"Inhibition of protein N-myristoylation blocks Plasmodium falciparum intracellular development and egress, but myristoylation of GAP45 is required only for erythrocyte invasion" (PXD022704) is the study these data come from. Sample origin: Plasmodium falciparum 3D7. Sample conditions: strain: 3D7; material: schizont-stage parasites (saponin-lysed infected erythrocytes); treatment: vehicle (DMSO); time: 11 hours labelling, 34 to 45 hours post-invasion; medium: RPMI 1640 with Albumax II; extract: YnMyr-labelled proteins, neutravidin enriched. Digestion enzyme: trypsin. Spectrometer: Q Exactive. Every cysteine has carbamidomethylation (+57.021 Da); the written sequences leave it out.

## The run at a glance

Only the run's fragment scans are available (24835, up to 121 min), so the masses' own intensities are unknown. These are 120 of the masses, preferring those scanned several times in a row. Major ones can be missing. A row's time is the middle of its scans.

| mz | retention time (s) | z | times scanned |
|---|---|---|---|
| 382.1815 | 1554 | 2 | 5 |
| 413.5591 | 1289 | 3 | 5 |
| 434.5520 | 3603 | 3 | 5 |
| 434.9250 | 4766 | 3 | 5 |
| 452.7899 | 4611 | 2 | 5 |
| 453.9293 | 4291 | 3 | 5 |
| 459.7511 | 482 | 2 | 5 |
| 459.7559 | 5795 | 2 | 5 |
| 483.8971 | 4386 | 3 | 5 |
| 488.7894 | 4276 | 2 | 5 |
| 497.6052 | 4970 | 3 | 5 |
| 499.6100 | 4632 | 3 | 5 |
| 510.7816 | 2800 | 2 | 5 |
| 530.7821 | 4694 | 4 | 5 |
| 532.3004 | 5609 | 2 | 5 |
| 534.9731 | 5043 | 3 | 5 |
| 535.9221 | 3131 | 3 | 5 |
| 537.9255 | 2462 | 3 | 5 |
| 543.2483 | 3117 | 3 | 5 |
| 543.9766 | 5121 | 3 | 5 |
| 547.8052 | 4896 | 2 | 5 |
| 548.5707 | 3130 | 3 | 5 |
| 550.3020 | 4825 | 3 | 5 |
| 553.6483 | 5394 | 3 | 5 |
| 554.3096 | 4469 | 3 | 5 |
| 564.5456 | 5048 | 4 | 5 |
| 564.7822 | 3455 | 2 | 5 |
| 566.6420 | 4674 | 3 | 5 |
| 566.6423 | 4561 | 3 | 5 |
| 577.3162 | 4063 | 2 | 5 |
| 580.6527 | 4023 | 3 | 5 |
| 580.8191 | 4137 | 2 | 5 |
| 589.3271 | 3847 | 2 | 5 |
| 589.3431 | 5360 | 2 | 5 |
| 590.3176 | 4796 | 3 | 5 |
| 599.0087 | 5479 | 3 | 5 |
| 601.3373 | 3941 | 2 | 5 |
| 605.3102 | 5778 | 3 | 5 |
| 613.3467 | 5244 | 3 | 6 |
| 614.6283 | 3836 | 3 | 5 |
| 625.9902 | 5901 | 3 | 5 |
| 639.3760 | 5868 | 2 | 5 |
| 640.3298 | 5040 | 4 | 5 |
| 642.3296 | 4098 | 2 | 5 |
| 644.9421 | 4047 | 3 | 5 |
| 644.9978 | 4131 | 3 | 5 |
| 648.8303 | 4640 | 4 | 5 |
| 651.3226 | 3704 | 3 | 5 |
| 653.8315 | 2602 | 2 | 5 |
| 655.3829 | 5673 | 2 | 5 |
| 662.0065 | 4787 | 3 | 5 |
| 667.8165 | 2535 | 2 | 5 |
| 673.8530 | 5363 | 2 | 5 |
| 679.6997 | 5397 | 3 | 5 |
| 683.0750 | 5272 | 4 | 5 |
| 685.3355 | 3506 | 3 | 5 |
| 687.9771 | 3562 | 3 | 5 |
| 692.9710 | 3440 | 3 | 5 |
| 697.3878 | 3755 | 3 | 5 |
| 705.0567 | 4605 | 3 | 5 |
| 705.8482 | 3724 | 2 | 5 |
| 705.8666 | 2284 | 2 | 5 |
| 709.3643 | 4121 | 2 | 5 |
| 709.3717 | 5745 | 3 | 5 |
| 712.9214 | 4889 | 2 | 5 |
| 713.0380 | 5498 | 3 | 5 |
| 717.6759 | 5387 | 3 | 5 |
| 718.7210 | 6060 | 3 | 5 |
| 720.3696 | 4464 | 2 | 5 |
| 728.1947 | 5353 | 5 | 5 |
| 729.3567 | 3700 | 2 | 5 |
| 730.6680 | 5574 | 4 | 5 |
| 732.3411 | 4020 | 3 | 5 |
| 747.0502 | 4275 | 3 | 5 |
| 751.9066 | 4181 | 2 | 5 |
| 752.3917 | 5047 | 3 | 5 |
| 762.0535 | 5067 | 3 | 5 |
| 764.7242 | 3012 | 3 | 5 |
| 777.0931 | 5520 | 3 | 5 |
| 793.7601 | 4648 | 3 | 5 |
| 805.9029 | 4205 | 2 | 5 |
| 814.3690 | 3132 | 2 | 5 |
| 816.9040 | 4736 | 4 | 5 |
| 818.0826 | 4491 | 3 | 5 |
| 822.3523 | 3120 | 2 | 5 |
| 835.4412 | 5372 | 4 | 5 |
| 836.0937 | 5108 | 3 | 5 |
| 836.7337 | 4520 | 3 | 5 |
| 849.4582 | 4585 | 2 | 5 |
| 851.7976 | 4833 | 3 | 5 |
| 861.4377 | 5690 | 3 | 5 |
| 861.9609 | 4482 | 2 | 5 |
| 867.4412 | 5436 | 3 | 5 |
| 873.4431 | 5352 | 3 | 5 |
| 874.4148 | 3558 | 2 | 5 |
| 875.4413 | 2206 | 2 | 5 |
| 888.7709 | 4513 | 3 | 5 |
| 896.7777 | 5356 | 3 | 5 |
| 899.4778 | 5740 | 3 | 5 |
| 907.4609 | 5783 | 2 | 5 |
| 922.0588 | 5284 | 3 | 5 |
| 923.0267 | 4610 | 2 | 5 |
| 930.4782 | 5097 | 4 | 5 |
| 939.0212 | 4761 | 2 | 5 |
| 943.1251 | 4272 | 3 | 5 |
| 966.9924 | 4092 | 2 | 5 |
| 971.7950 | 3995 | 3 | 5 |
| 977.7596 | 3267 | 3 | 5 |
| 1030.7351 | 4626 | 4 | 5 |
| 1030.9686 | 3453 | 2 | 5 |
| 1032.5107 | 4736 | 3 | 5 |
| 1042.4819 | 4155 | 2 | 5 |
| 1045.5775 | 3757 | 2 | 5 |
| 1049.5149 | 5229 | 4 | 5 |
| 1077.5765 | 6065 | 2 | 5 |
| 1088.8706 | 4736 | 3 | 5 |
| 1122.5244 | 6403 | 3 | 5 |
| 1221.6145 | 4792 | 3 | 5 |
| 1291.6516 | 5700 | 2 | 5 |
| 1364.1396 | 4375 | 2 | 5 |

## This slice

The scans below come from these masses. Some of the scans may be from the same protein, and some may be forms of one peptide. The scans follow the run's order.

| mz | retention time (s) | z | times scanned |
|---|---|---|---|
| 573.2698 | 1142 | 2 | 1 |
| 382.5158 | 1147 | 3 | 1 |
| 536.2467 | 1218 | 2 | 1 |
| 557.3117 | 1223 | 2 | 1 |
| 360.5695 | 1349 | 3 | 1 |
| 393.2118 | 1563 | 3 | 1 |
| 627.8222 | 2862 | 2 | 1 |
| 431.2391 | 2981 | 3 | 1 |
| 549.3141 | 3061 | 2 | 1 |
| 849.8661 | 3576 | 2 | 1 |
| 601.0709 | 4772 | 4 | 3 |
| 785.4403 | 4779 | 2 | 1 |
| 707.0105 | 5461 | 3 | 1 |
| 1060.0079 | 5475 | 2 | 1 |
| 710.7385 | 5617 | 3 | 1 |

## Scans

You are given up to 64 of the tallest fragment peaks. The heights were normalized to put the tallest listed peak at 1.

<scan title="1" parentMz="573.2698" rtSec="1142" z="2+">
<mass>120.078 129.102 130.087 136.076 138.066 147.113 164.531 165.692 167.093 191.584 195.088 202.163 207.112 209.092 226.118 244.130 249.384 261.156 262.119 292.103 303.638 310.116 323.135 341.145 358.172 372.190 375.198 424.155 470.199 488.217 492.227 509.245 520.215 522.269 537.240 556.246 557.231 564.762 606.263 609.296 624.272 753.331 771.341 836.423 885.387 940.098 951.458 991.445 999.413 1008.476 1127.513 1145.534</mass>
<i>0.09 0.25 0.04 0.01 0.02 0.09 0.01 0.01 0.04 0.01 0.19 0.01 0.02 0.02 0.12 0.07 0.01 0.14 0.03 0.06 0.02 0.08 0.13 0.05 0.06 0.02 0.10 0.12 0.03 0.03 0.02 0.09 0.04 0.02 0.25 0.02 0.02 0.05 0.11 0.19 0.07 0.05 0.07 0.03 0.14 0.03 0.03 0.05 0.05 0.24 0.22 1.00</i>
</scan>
Explained peaks: 147.113: y1 +K, 261.156: y2 +N, 375.198: y3 +N, 522.269: y4 +F, 609.296: y5 +S, 836.423: y7 +NI, 951.458: y8 +D, 1008.476: y9 +G, 195.088: b2 +HG, 310.116: b3 +D, 424.155: b4 +N, 537.240: b5 +I, 624.272: b6 +S, 771.341: b7 +F, 885.387: b8 +N, 999.413: b9 +N, 129.102: y1-18, 130.087: y1-17, 244.130: y2-17, 358.172: y3-17, 991.445: y9-17, 292.103: b3-18, 520.215: b5-17, 606.263: b6-18, 303.638: b6-18(2+), 753.331: b7-18, 167.093: a2, 509.245: a5, 564.762: p-17(2+), 1145.534: p, 262.119: int(FN), 120.078: imm(F)
Peptide candidates:
1. HGDNISFNNK (99%)
Protein: Uncharacterized protein (PF3D7_1410700, Q8ILY8)

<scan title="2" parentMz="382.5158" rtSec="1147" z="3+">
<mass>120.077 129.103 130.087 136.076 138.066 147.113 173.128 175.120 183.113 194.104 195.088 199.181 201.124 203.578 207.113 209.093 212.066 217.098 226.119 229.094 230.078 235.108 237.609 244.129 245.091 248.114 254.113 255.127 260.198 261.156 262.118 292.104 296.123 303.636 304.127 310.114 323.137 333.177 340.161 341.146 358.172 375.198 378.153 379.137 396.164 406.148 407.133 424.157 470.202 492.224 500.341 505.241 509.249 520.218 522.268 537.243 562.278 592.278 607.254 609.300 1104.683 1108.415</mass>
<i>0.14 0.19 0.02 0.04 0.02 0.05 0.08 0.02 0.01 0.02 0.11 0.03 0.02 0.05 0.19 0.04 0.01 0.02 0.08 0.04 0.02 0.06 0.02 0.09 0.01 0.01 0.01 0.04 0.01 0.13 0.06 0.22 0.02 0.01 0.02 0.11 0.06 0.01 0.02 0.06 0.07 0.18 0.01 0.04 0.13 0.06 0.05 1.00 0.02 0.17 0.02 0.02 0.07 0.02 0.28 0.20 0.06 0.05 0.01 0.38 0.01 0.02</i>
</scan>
The same neutral mass as scan 1, at another charge and at about the same time. Shared peaks include that scan's b3, b4, b5, y1, y2, y3, y4 and y5.
Explained peaks: 147.113: y1 +K, 261.156: y2 +N, 375.198: y3 +N, 522.268: y4 +F, 609.300: y5 +S, 195.088: b2 +HG, 310.114: b3 +D, 424.157: b4 +N, 537.243: b5 +I, 129.103: y1-18, 130.087: y1-17, 244.129: y2-17, 358.172: y3-17, 505.241: y4-17, 592.278: y5-17, 292.104: b3-18, 406.148: b4-18, 407.133: b4-17, 203.578: b4-18(2+), 520.218: b5-17, 607.254: b6-17, 303.636: b6-18(2+), 304.127: b6-17(2+), 396.164: a4, 509.249: a5, 173.128: int(IS-28), 183.113: int(IS-18), 201.124: int(IS), 207.113: int(SF-28), 217.098: int(SF-18), 229.094: int(NN), 230.078: int(DN), 235.108: int(SF), 262.118: int(FN)
Peptide candidates:
1. HGDNISFNNK (99%)
Protein: Uncharacterized protein (PF3D7_1410700, Q8ILY8)

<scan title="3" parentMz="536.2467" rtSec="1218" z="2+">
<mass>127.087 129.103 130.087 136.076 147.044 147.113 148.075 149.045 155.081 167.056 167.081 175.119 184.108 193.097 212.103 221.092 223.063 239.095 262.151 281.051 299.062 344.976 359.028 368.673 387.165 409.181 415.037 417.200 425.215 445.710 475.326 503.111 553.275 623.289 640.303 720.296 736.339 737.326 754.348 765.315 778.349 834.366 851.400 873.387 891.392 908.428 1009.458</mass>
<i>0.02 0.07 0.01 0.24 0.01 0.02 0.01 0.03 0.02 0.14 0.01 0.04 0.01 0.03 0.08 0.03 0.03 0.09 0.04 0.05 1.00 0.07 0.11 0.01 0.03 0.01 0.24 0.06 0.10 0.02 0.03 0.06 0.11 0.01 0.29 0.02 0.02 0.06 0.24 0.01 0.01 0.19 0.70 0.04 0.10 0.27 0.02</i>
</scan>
Explained peaks: 175.119: y1 +R, 262.151: y2 +S, 425.215: y3 +Y, 553.275: y4 +Q, 640.303: y5 +S, 754.348: y6 +N, 851.400: y7 +P, 908.428: y8 +G, 221.092: b2 +YG, 736.339: y6-18, 737.326: y6-17, 368.673: y6-18(2+), 417.200: y7-18(2+), 891.392: y8-17, 445.710: y8-18(2+), 193.097: a2, 127.087: int(GP-28), 155.081: int(GP), 184.108: int(PN-28), 212.103: int(PN), 136.076: imm(Y)
Peptide candidates:
1. YGPNSQYSR (99%)
Protein: Ras-related protein Rab-2 (PF3D7_1231100, Q8I5A9)

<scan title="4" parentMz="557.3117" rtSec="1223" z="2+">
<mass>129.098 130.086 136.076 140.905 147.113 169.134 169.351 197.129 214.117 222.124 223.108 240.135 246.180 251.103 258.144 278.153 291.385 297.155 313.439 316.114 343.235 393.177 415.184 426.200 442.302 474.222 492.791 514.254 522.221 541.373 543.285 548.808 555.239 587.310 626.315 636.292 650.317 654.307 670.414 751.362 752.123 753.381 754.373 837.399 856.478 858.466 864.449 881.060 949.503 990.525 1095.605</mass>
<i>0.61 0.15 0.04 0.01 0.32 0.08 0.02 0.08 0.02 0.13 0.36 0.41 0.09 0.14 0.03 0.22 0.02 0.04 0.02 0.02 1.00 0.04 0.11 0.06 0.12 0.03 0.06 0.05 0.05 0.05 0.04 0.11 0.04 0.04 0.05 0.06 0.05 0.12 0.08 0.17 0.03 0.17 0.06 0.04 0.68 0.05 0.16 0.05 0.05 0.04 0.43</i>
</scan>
Explained peaks: 147.113: y1 +K, 246.180: y2 +V, 343.235: y3 +P, 442.302: y4 +V, 541.373: y5 +V, 670.414: y6 +E, 856.478: y8 +GE, 492.791: y9(2+) +K, 258.144: b2 +EK, 130.086: y1-17, 240.135: b2-18, 297.155: b3-18, 426.200: b4-18, 555.239: b5-18, 654.307: b6-18, 753.381: b7-18, 949.503: b9-18, 169.134: int(VP-28), 197.129: int(VP), 316.114: int(GEE), 415.184: int(GEEV)
Peptide candidates:
1. EKGEEVVPVK (99%)
Protein: Uncharacterized protein (PF3D7_1410700, Q8ILY8)
Probably mixed in: SYITKEDMK, charge 2, m/z 557.78; its peaks: 251.103: b2, 278.153: y2, 522.221: y4, 650.317: y5, 751.362: y6, 837.399: b7, 864.449: y7

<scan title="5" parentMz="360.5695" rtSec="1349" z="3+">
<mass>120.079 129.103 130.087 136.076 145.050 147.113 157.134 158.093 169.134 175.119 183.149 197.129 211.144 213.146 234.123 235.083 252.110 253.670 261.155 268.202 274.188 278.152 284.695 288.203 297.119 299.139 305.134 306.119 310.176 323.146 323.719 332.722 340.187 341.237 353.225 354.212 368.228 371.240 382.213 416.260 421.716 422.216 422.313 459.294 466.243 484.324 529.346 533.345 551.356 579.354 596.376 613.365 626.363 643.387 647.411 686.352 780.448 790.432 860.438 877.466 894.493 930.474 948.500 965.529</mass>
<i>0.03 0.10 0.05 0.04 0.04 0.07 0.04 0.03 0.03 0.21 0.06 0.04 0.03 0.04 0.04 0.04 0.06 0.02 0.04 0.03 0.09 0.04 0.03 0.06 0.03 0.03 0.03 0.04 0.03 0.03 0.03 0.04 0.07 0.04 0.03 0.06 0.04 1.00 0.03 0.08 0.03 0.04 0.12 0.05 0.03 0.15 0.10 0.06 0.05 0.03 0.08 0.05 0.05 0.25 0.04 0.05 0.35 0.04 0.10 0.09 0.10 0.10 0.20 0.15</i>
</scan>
Explained peaks: 175.119: y1 +R, 274.188: y2 +V, 371.240: y3 +P, 484.324: y4 +L, 613.365: y5 +E, 129.103: b2(2+) +KK, 596.376: b5 +PIE, 158.093: y1-17, 354.212: y3-17, 579.354: b5-17, 340.187: int(PIE)
Peptide candidates:
1. KKPIELPVR (99%)
Protein: Transmembrane 9 superfamily member (PF3D7_1021400, A0A143ZZU2)
Probably mixed in: LANHNLQLR, charge 3, m/z 360.21; its peaks: 288.203: y2, 416.260: y3, 529.346: y4, 643.387: y5, 780.448: y6, 894.493: y7, 965.529: y8

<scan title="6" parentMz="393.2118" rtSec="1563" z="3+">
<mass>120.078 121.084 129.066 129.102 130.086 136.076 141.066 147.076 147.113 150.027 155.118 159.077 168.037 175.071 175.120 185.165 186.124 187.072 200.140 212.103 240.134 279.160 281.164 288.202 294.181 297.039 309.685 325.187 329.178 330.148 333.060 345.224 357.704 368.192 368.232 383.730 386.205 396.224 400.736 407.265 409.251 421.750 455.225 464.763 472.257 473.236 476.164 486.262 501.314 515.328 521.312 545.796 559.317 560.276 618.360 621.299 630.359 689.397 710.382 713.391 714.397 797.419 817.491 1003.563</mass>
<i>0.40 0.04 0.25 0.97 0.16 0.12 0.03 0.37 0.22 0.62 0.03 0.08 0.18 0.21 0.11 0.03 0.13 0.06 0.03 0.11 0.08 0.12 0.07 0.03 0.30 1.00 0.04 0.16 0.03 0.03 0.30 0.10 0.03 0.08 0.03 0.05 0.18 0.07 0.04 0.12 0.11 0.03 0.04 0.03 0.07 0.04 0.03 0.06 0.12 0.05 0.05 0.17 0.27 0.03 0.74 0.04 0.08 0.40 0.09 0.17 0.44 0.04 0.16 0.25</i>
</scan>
Explained peaks: 147.113: y1 +K, 294.181: y2 +F, 407.265: y3 +I, 521.312: y4 +N, 618.360: y5 +P, 309.685: y5(2+), 689.397: y6 +A, 817.491: y7 +K, 409.251: y7(2+), 1003.563: y9 +GE, 545.796: y10(2+) +S, 175.071: b2 +SS, 560.276: b6, 129.102: y1-18, 130.086: y1-17, 400.736: y7-17(2+), 464.763: y8-18(2+), 147.076: a2, 325.187: int(PNI), 386.205: int(GEKA), 396.224: int(APNI), 472.257: int(PNIF), 120.078: imm(F)
Peptide candidates:
1. SSGEKAPNIFK (99%)
Protein: Transmembrane 9 superfamily member (PF3D7_1021400, A0A143ZZU2)

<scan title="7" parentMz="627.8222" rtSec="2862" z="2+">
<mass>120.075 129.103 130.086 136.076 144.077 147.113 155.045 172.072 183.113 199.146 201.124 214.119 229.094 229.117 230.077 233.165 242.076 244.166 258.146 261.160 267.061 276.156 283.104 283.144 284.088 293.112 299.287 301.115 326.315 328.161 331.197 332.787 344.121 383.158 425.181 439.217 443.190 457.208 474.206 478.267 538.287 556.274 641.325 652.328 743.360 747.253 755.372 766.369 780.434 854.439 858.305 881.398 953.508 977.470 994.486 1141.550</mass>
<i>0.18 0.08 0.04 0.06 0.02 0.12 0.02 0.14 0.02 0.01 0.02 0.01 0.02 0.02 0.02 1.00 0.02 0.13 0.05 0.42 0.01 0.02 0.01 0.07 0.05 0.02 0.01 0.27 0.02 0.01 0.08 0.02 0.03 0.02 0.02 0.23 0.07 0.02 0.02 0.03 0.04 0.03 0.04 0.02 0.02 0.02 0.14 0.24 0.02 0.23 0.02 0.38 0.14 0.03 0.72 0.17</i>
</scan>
Explained peaks: 147.113: y1 +K, 276.156: y2 +E, 439.217: y3 +Y, 538.287: y4 +V, 652.328: y5 +N, 766.369: y6 +N, 881.398: y7 +D, 994.486: y8 +I, 1141.550: y9 +F, 261.160: b2 +IF, 129.103: y1-18, 130.086: y1-17, 258.146: y2-18, 233.165: a2, 201.124: int(ID-28), 214.119: int(NV), 229.094: int(NN), 229.117: int(ID), 230.077: int(DN), 293.112: int(YE), 328.161: int(NNV), 344.121: int(DNN), 443.190: int(DNNV), 136.076: imm(Y)
Peptide candidates:
1. IFIDNNVYEK (99%)
Protein: Transmembrane 9 superfamily member (PF3D7_1021400, A0A143ZZU2)

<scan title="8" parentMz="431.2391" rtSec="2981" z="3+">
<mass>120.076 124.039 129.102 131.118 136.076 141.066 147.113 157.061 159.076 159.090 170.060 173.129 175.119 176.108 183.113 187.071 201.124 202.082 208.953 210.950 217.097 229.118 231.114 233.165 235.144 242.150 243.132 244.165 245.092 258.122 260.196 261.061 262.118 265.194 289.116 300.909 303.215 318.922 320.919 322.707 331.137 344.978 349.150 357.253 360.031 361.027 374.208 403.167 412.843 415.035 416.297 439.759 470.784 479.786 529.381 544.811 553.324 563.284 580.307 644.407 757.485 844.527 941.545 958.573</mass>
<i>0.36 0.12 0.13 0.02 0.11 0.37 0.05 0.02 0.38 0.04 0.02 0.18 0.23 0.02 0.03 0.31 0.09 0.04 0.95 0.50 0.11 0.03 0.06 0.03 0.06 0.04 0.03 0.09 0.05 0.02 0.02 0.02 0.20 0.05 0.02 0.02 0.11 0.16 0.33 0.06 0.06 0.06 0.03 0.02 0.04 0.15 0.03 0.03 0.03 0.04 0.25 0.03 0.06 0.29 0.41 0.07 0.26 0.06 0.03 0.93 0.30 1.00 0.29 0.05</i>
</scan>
Explained peaks: 175.119: y1 +R, 303.215: y2 +K, 416.297: y3 +L, 529.381: y4 +I, 265.194: y4(2+), 644.407: y5 +D, 322.707: y5(2+), 757.485: y6 +I, 844.527: y7 +S, 958.573: y8 +N, 479.786: y8(2+), 553.324: y9(2+) +F, 187.071: b2 +GE, 941.545: y8-17, 470.784: y8-18(2+), 544.811: y9-17(2+), 159.076: a2, 173.129: int(SI-28), 183.113: int(SI-18), 201.124: int(SI), 202.082: int(NS), 229.118: int(ID), 262.118: int(FN), 331.137: int(FNS-18), 349.150: int(FNS)
Peptide candidates:
1. GEFNSIDILKR (99%)
Protein: Uncharacterized protein (PF3D7_1410700, Q8ILY8)

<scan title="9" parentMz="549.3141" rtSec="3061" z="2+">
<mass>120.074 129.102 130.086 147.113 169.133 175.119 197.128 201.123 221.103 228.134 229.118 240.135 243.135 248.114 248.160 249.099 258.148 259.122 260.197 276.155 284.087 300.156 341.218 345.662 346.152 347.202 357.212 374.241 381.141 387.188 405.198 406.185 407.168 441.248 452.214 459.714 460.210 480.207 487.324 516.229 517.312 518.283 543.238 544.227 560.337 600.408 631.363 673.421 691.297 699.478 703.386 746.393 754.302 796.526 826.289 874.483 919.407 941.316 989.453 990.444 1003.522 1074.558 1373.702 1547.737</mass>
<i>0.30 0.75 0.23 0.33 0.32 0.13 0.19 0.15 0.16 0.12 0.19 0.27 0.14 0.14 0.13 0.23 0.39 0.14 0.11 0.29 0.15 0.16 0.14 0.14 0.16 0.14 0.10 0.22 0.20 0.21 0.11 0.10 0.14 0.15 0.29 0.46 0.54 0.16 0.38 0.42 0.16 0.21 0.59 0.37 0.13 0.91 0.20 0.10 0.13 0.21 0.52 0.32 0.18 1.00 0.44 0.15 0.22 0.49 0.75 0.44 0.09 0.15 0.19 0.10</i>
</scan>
Explained peaks: 147.113: y1 +K, 260.197: y2 +I, 374.241: y3 +N, 487.324: y4 +I, 600.408: y5 +I, 699.478: y6 +V, 796.526: y7 +P, 129.102: y1-18, 130.086: y1-17, 357.212: y3-17, 284.087: b3-18, 381.141: b4-18, 480.207: b5-18, 341.218: int(IIN)
Peptide candidates:
1. EGDPVIINIK (99%)
Protein: Transmembrane 9 superfamily member (PF3D7_1021400, A0A143ZZU2)

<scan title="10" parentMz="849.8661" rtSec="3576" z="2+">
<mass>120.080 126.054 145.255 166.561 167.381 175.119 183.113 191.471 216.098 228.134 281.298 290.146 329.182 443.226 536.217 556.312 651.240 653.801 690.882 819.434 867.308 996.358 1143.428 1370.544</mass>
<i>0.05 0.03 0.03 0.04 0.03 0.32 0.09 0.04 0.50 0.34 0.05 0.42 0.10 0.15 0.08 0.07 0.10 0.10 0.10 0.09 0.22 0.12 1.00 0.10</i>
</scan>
Explained peaks: 175.119: y1 +R, 290.146: y2 +D, 536.217: y4 +MD, 651.240: y5 +D, 867.308: y7 +TD, 996.358: y8 +E, 1143.428: y9 +F, 1370.544: y11 +NI, 228.134: b2 +IN, 329.182: b3 +T, 443.226: b4 +N, 556.312: b5 +I, 216.098: int(NT), 120.080: imm(F)
Peptide candidates:
1. INTNIFETDDMDDR (99%)
Protein: Transmembrane 9 superfamily member (PF3D7_1021400, A0A143ZZU2)

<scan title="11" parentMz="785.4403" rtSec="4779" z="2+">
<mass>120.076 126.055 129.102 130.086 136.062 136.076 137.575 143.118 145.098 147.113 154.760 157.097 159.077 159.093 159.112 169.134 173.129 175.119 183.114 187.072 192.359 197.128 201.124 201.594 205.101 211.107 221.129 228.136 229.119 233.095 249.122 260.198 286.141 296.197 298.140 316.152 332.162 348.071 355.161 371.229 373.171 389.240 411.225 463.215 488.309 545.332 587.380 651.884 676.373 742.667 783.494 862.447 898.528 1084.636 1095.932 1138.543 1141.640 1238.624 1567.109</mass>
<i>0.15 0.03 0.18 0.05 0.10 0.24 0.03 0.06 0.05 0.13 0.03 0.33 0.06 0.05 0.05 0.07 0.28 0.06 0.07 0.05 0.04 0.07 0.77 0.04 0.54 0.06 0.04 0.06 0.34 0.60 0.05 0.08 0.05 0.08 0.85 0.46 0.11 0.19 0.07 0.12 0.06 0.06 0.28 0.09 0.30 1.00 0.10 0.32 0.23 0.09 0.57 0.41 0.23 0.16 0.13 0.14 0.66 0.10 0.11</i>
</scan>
Explained peaks: 147.113: y1 +K, 260.198: y2 +L, 389.240: y3 +E, 488.309: y4 +V, 587.380: y5 +V, 783.494: y7 +PV, 898.528: y8 +D, 1084.636: y10 +SV, 1141.640: y11 +G, 229.119: b2 +DL, 316.152: b3 +S, 129.102: y1-18, 130.086: y1-17, 371.229: y3-18, 211.107: b2-18, 298.140: b3-18, 411.225: b4-18, 201.124: a2, 169.134: int(PV-28), 197.128: int(PV), 296.197: int(PVV)
Peptide candidates:
1. DLSIGSVDPVVVELK (99%)
Protein: Plasmepsin I (PMI, Q7KQM4)
Probably mixed in: TMVTFQWMPSTIK, charge 2, m/z 785.39; its peaks: 233.095: b2, 332.162: b3, 545.332: y5, 676.373: y6, 862.447: y7, 1238.624: y10

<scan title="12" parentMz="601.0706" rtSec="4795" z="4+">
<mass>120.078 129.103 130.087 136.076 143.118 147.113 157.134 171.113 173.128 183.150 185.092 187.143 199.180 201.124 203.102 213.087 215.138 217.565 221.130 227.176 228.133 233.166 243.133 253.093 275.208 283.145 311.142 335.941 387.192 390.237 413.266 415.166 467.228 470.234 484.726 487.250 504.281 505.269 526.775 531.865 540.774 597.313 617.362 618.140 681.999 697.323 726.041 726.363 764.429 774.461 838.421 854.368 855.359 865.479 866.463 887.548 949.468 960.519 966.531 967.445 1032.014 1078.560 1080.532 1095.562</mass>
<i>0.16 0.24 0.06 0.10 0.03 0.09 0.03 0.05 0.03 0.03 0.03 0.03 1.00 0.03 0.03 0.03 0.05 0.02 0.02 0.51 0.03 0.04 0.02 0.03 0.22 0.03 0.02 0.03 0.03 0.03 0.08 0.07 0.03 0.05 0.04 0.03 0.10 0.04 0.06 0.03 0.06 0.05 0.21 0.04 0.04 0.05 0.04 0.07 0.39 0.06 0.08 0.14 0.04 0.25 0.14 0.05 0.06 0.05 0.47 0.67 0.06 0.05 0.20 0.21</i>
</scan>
Explained peaks: 147.113: y1 +K, 275.208: y2 +K, 390.237: y3 +D, 504.281: y4 +N, 617.362: y5 +L, 764.429: y6 +F, 865.479: y7 +T, 966.531: y8 +T, 1095.562: y9 +E, 838.421: y14(2+), 227.176: b2 +IL, 597.313: b11(2+), 129.103: y1-18, 130.087: y1-17, 487.250: y4-17, 960.519: b9-18, 199.180: a2, 143.118: int(LG-28), 171.113: int(LG), 185.092: int(TT-18), 187.143: int(TL-28), 203.102: int(TT), 215.138: int(TL), 228.133: int(NI), 243.133: int(IE), 253.093: int(HD), 467.228: int(DTLH), 120.078: imm(F)
Peptide candidates:
1. ILLGDTLHDTNIETTFLNDKK (99%)
Protein: Transmembrane 9 superfamily member (PF3D7_1021400, A0A143ZZU2)

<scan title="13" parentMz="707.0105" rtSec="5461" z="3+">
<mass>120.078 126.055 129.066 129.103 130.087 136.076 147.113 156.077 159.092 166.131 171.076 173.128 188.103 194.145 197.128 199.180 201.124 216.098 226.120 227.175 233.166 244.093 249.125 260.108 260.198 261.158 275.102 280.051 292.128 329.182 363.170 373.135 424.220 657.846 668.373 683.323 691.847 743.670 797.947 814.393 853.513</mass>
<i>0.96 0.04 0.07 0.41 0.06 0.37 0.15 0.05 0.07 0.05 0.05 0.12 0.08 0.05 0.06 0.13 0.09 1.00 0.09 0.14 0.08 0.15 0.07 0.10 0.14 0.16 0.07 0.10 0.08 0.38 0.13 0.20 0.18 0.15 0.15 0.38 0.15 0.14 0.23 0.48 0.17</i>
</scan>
Explained peaks: 147.113: y1 +K, 261.158: y2 +N, 424.220: y3 +Y, 683.323: y5 +MQ, 216.098: b2 +TN, 329.182: b3 +I, 814.393: b7, 129.103: y1-18, 130.087: y1-17, 188.103: a2, 199.180: int(IL-28), 227.175: int(IL), 244.093: int(DQ), 249.125: int(FT), 260.108: int(MQ), 292.128: int(QY), 373.135: int(DQE), 120.078: imm(F), 136.076: imm(Y)
Peptide candidates:
1. TNILDQEIFTNFMQYNK (90%)
Protein: Uncharacterized protein (PF3D7_1410700, Q8ILY8)

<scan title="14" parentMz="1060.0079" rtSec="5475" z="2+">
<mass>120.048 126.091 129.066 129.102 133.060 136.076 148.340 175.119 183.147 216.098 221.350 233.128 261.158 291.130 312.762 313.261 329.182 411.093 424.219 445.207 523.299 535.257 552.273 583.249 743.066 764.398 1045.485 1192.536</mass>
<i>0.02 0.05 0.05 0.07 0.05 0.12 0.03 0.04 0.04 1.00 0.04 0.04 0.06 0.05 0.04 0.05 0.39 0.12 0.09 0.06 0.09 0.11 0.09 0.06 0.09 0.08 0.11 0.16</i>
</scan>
The same neutral mass as scan 13, at another charge and at about the same time. Shared peaks include scan 13's b2, b3, y2 and y3.
Explained peaks: 261.158: y2 +NK, 424.219: y3 +Y, 552.273: y4 +Q, 1045.485: y8, 1192.536: y9 +F, 216.098: b2 +TN, 329.182: b3 +I, 129.102: y1-18, 535.257: y4-17, 136.076: imm(Y)
Peptide candidates:
1. TNILDQEIFTNFMQYNK (90%)
Protein: Uncharacterized protein (PF3D7_1410700, Q8ILY8)

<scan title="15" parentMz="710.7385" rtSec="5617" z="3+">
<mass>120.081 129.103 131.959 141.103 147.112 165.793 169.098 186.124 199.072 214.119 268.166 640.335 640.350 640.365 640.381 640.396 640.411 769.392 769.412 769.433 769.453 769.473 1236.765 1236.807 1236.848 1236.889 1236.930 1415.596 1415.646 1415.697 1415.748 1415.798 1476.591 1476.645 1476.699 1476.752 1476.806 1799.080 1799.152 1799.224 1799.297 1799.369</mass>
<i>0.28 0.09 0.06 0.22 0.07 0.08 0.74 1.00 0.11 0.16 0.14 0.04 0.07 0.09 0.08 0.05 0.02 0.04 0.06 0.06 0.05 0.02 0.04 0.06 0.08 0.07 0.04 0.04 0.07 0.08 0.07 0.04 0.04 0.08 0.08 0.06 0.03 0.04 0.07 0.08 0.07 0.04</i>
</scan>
Explained peaks: none
Peptide candidates: no reliable match

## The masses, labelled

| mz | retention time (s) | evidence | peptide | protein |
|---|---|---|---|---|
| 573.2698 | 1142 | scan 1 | HGDNISFNNK | Uncharacterized protein (Q8ILY8) |
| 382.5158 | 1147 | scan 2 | HGDNISFNNK | Uncharacterized protein (Q8ILY8) |
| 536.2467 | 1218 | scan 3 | YGPNSQYSR | Ras-related protein Rab-2 (Q8I5A9) |
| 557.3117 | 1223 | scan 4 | EKGEEVVPVK | Uncharacterized protein (Q8ILY8) |
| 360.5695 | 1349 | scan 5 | KKPIELPVR | Transmembrane 9 superfamily member (A0A143ZZU2) |
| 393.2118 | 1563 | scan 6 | SSGEKAPNIFK | Transmembrane 9 superfamily member (A0A143ZZU2) |
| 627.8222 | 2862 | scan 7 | IFIDNNVYEK | Transmembrane 9 superfamily member (A0A143ZZU2) |
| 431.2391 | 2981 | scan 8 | GEFNSIDILKR | Uncharacterized protein (Q8ILY8) |
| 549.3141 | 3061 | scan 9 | EGDPVIINIK | Transmembrane 9 superfamily member (A0A143ZZU2) |
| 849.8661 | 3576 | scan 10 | INTNIFETDDMDDR | Transmembrane 9 superfamily member (A0A143ZZU2) |
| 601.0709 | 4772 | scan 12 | ILLGDTLHDTNIETTFLNDKK | Transmembrane 9 superfamily member (A0A143ZZU2) |
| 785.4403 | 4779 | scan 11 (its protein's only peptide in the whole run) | DLSIGSVDPVVVELK | PMI (rests on one peptide) |
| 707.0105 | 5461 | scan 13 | TNILDQEIFTNFMQYNK | Uncharacterized protein (Q8ILY8) |
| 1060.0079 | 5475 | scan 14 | TNILDQEIFTNFMQYNK | Uncharacterized protein (Q8ILY8) |
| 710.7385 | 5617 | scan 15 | no label | - |

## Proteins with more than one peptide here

- Scans 1, 2, 4, 8, 13 and 14: 4 peptides of Uncharacterized protein (PF3D7_1410700, Q8ILY8). These scans cover residues 88-97, 111-127, 177-187 and 225-234 of its 334 residues.
- Scans 5, 6, 7, 9, 10 and 12: 6 peptides of Transmembrane 9 superfamily member (PF3D7_1021400, A0A143ZZU2). These scans cover residues 35-44, 70-101, 108-117, 289-302 and 451-459 of its 619 residues.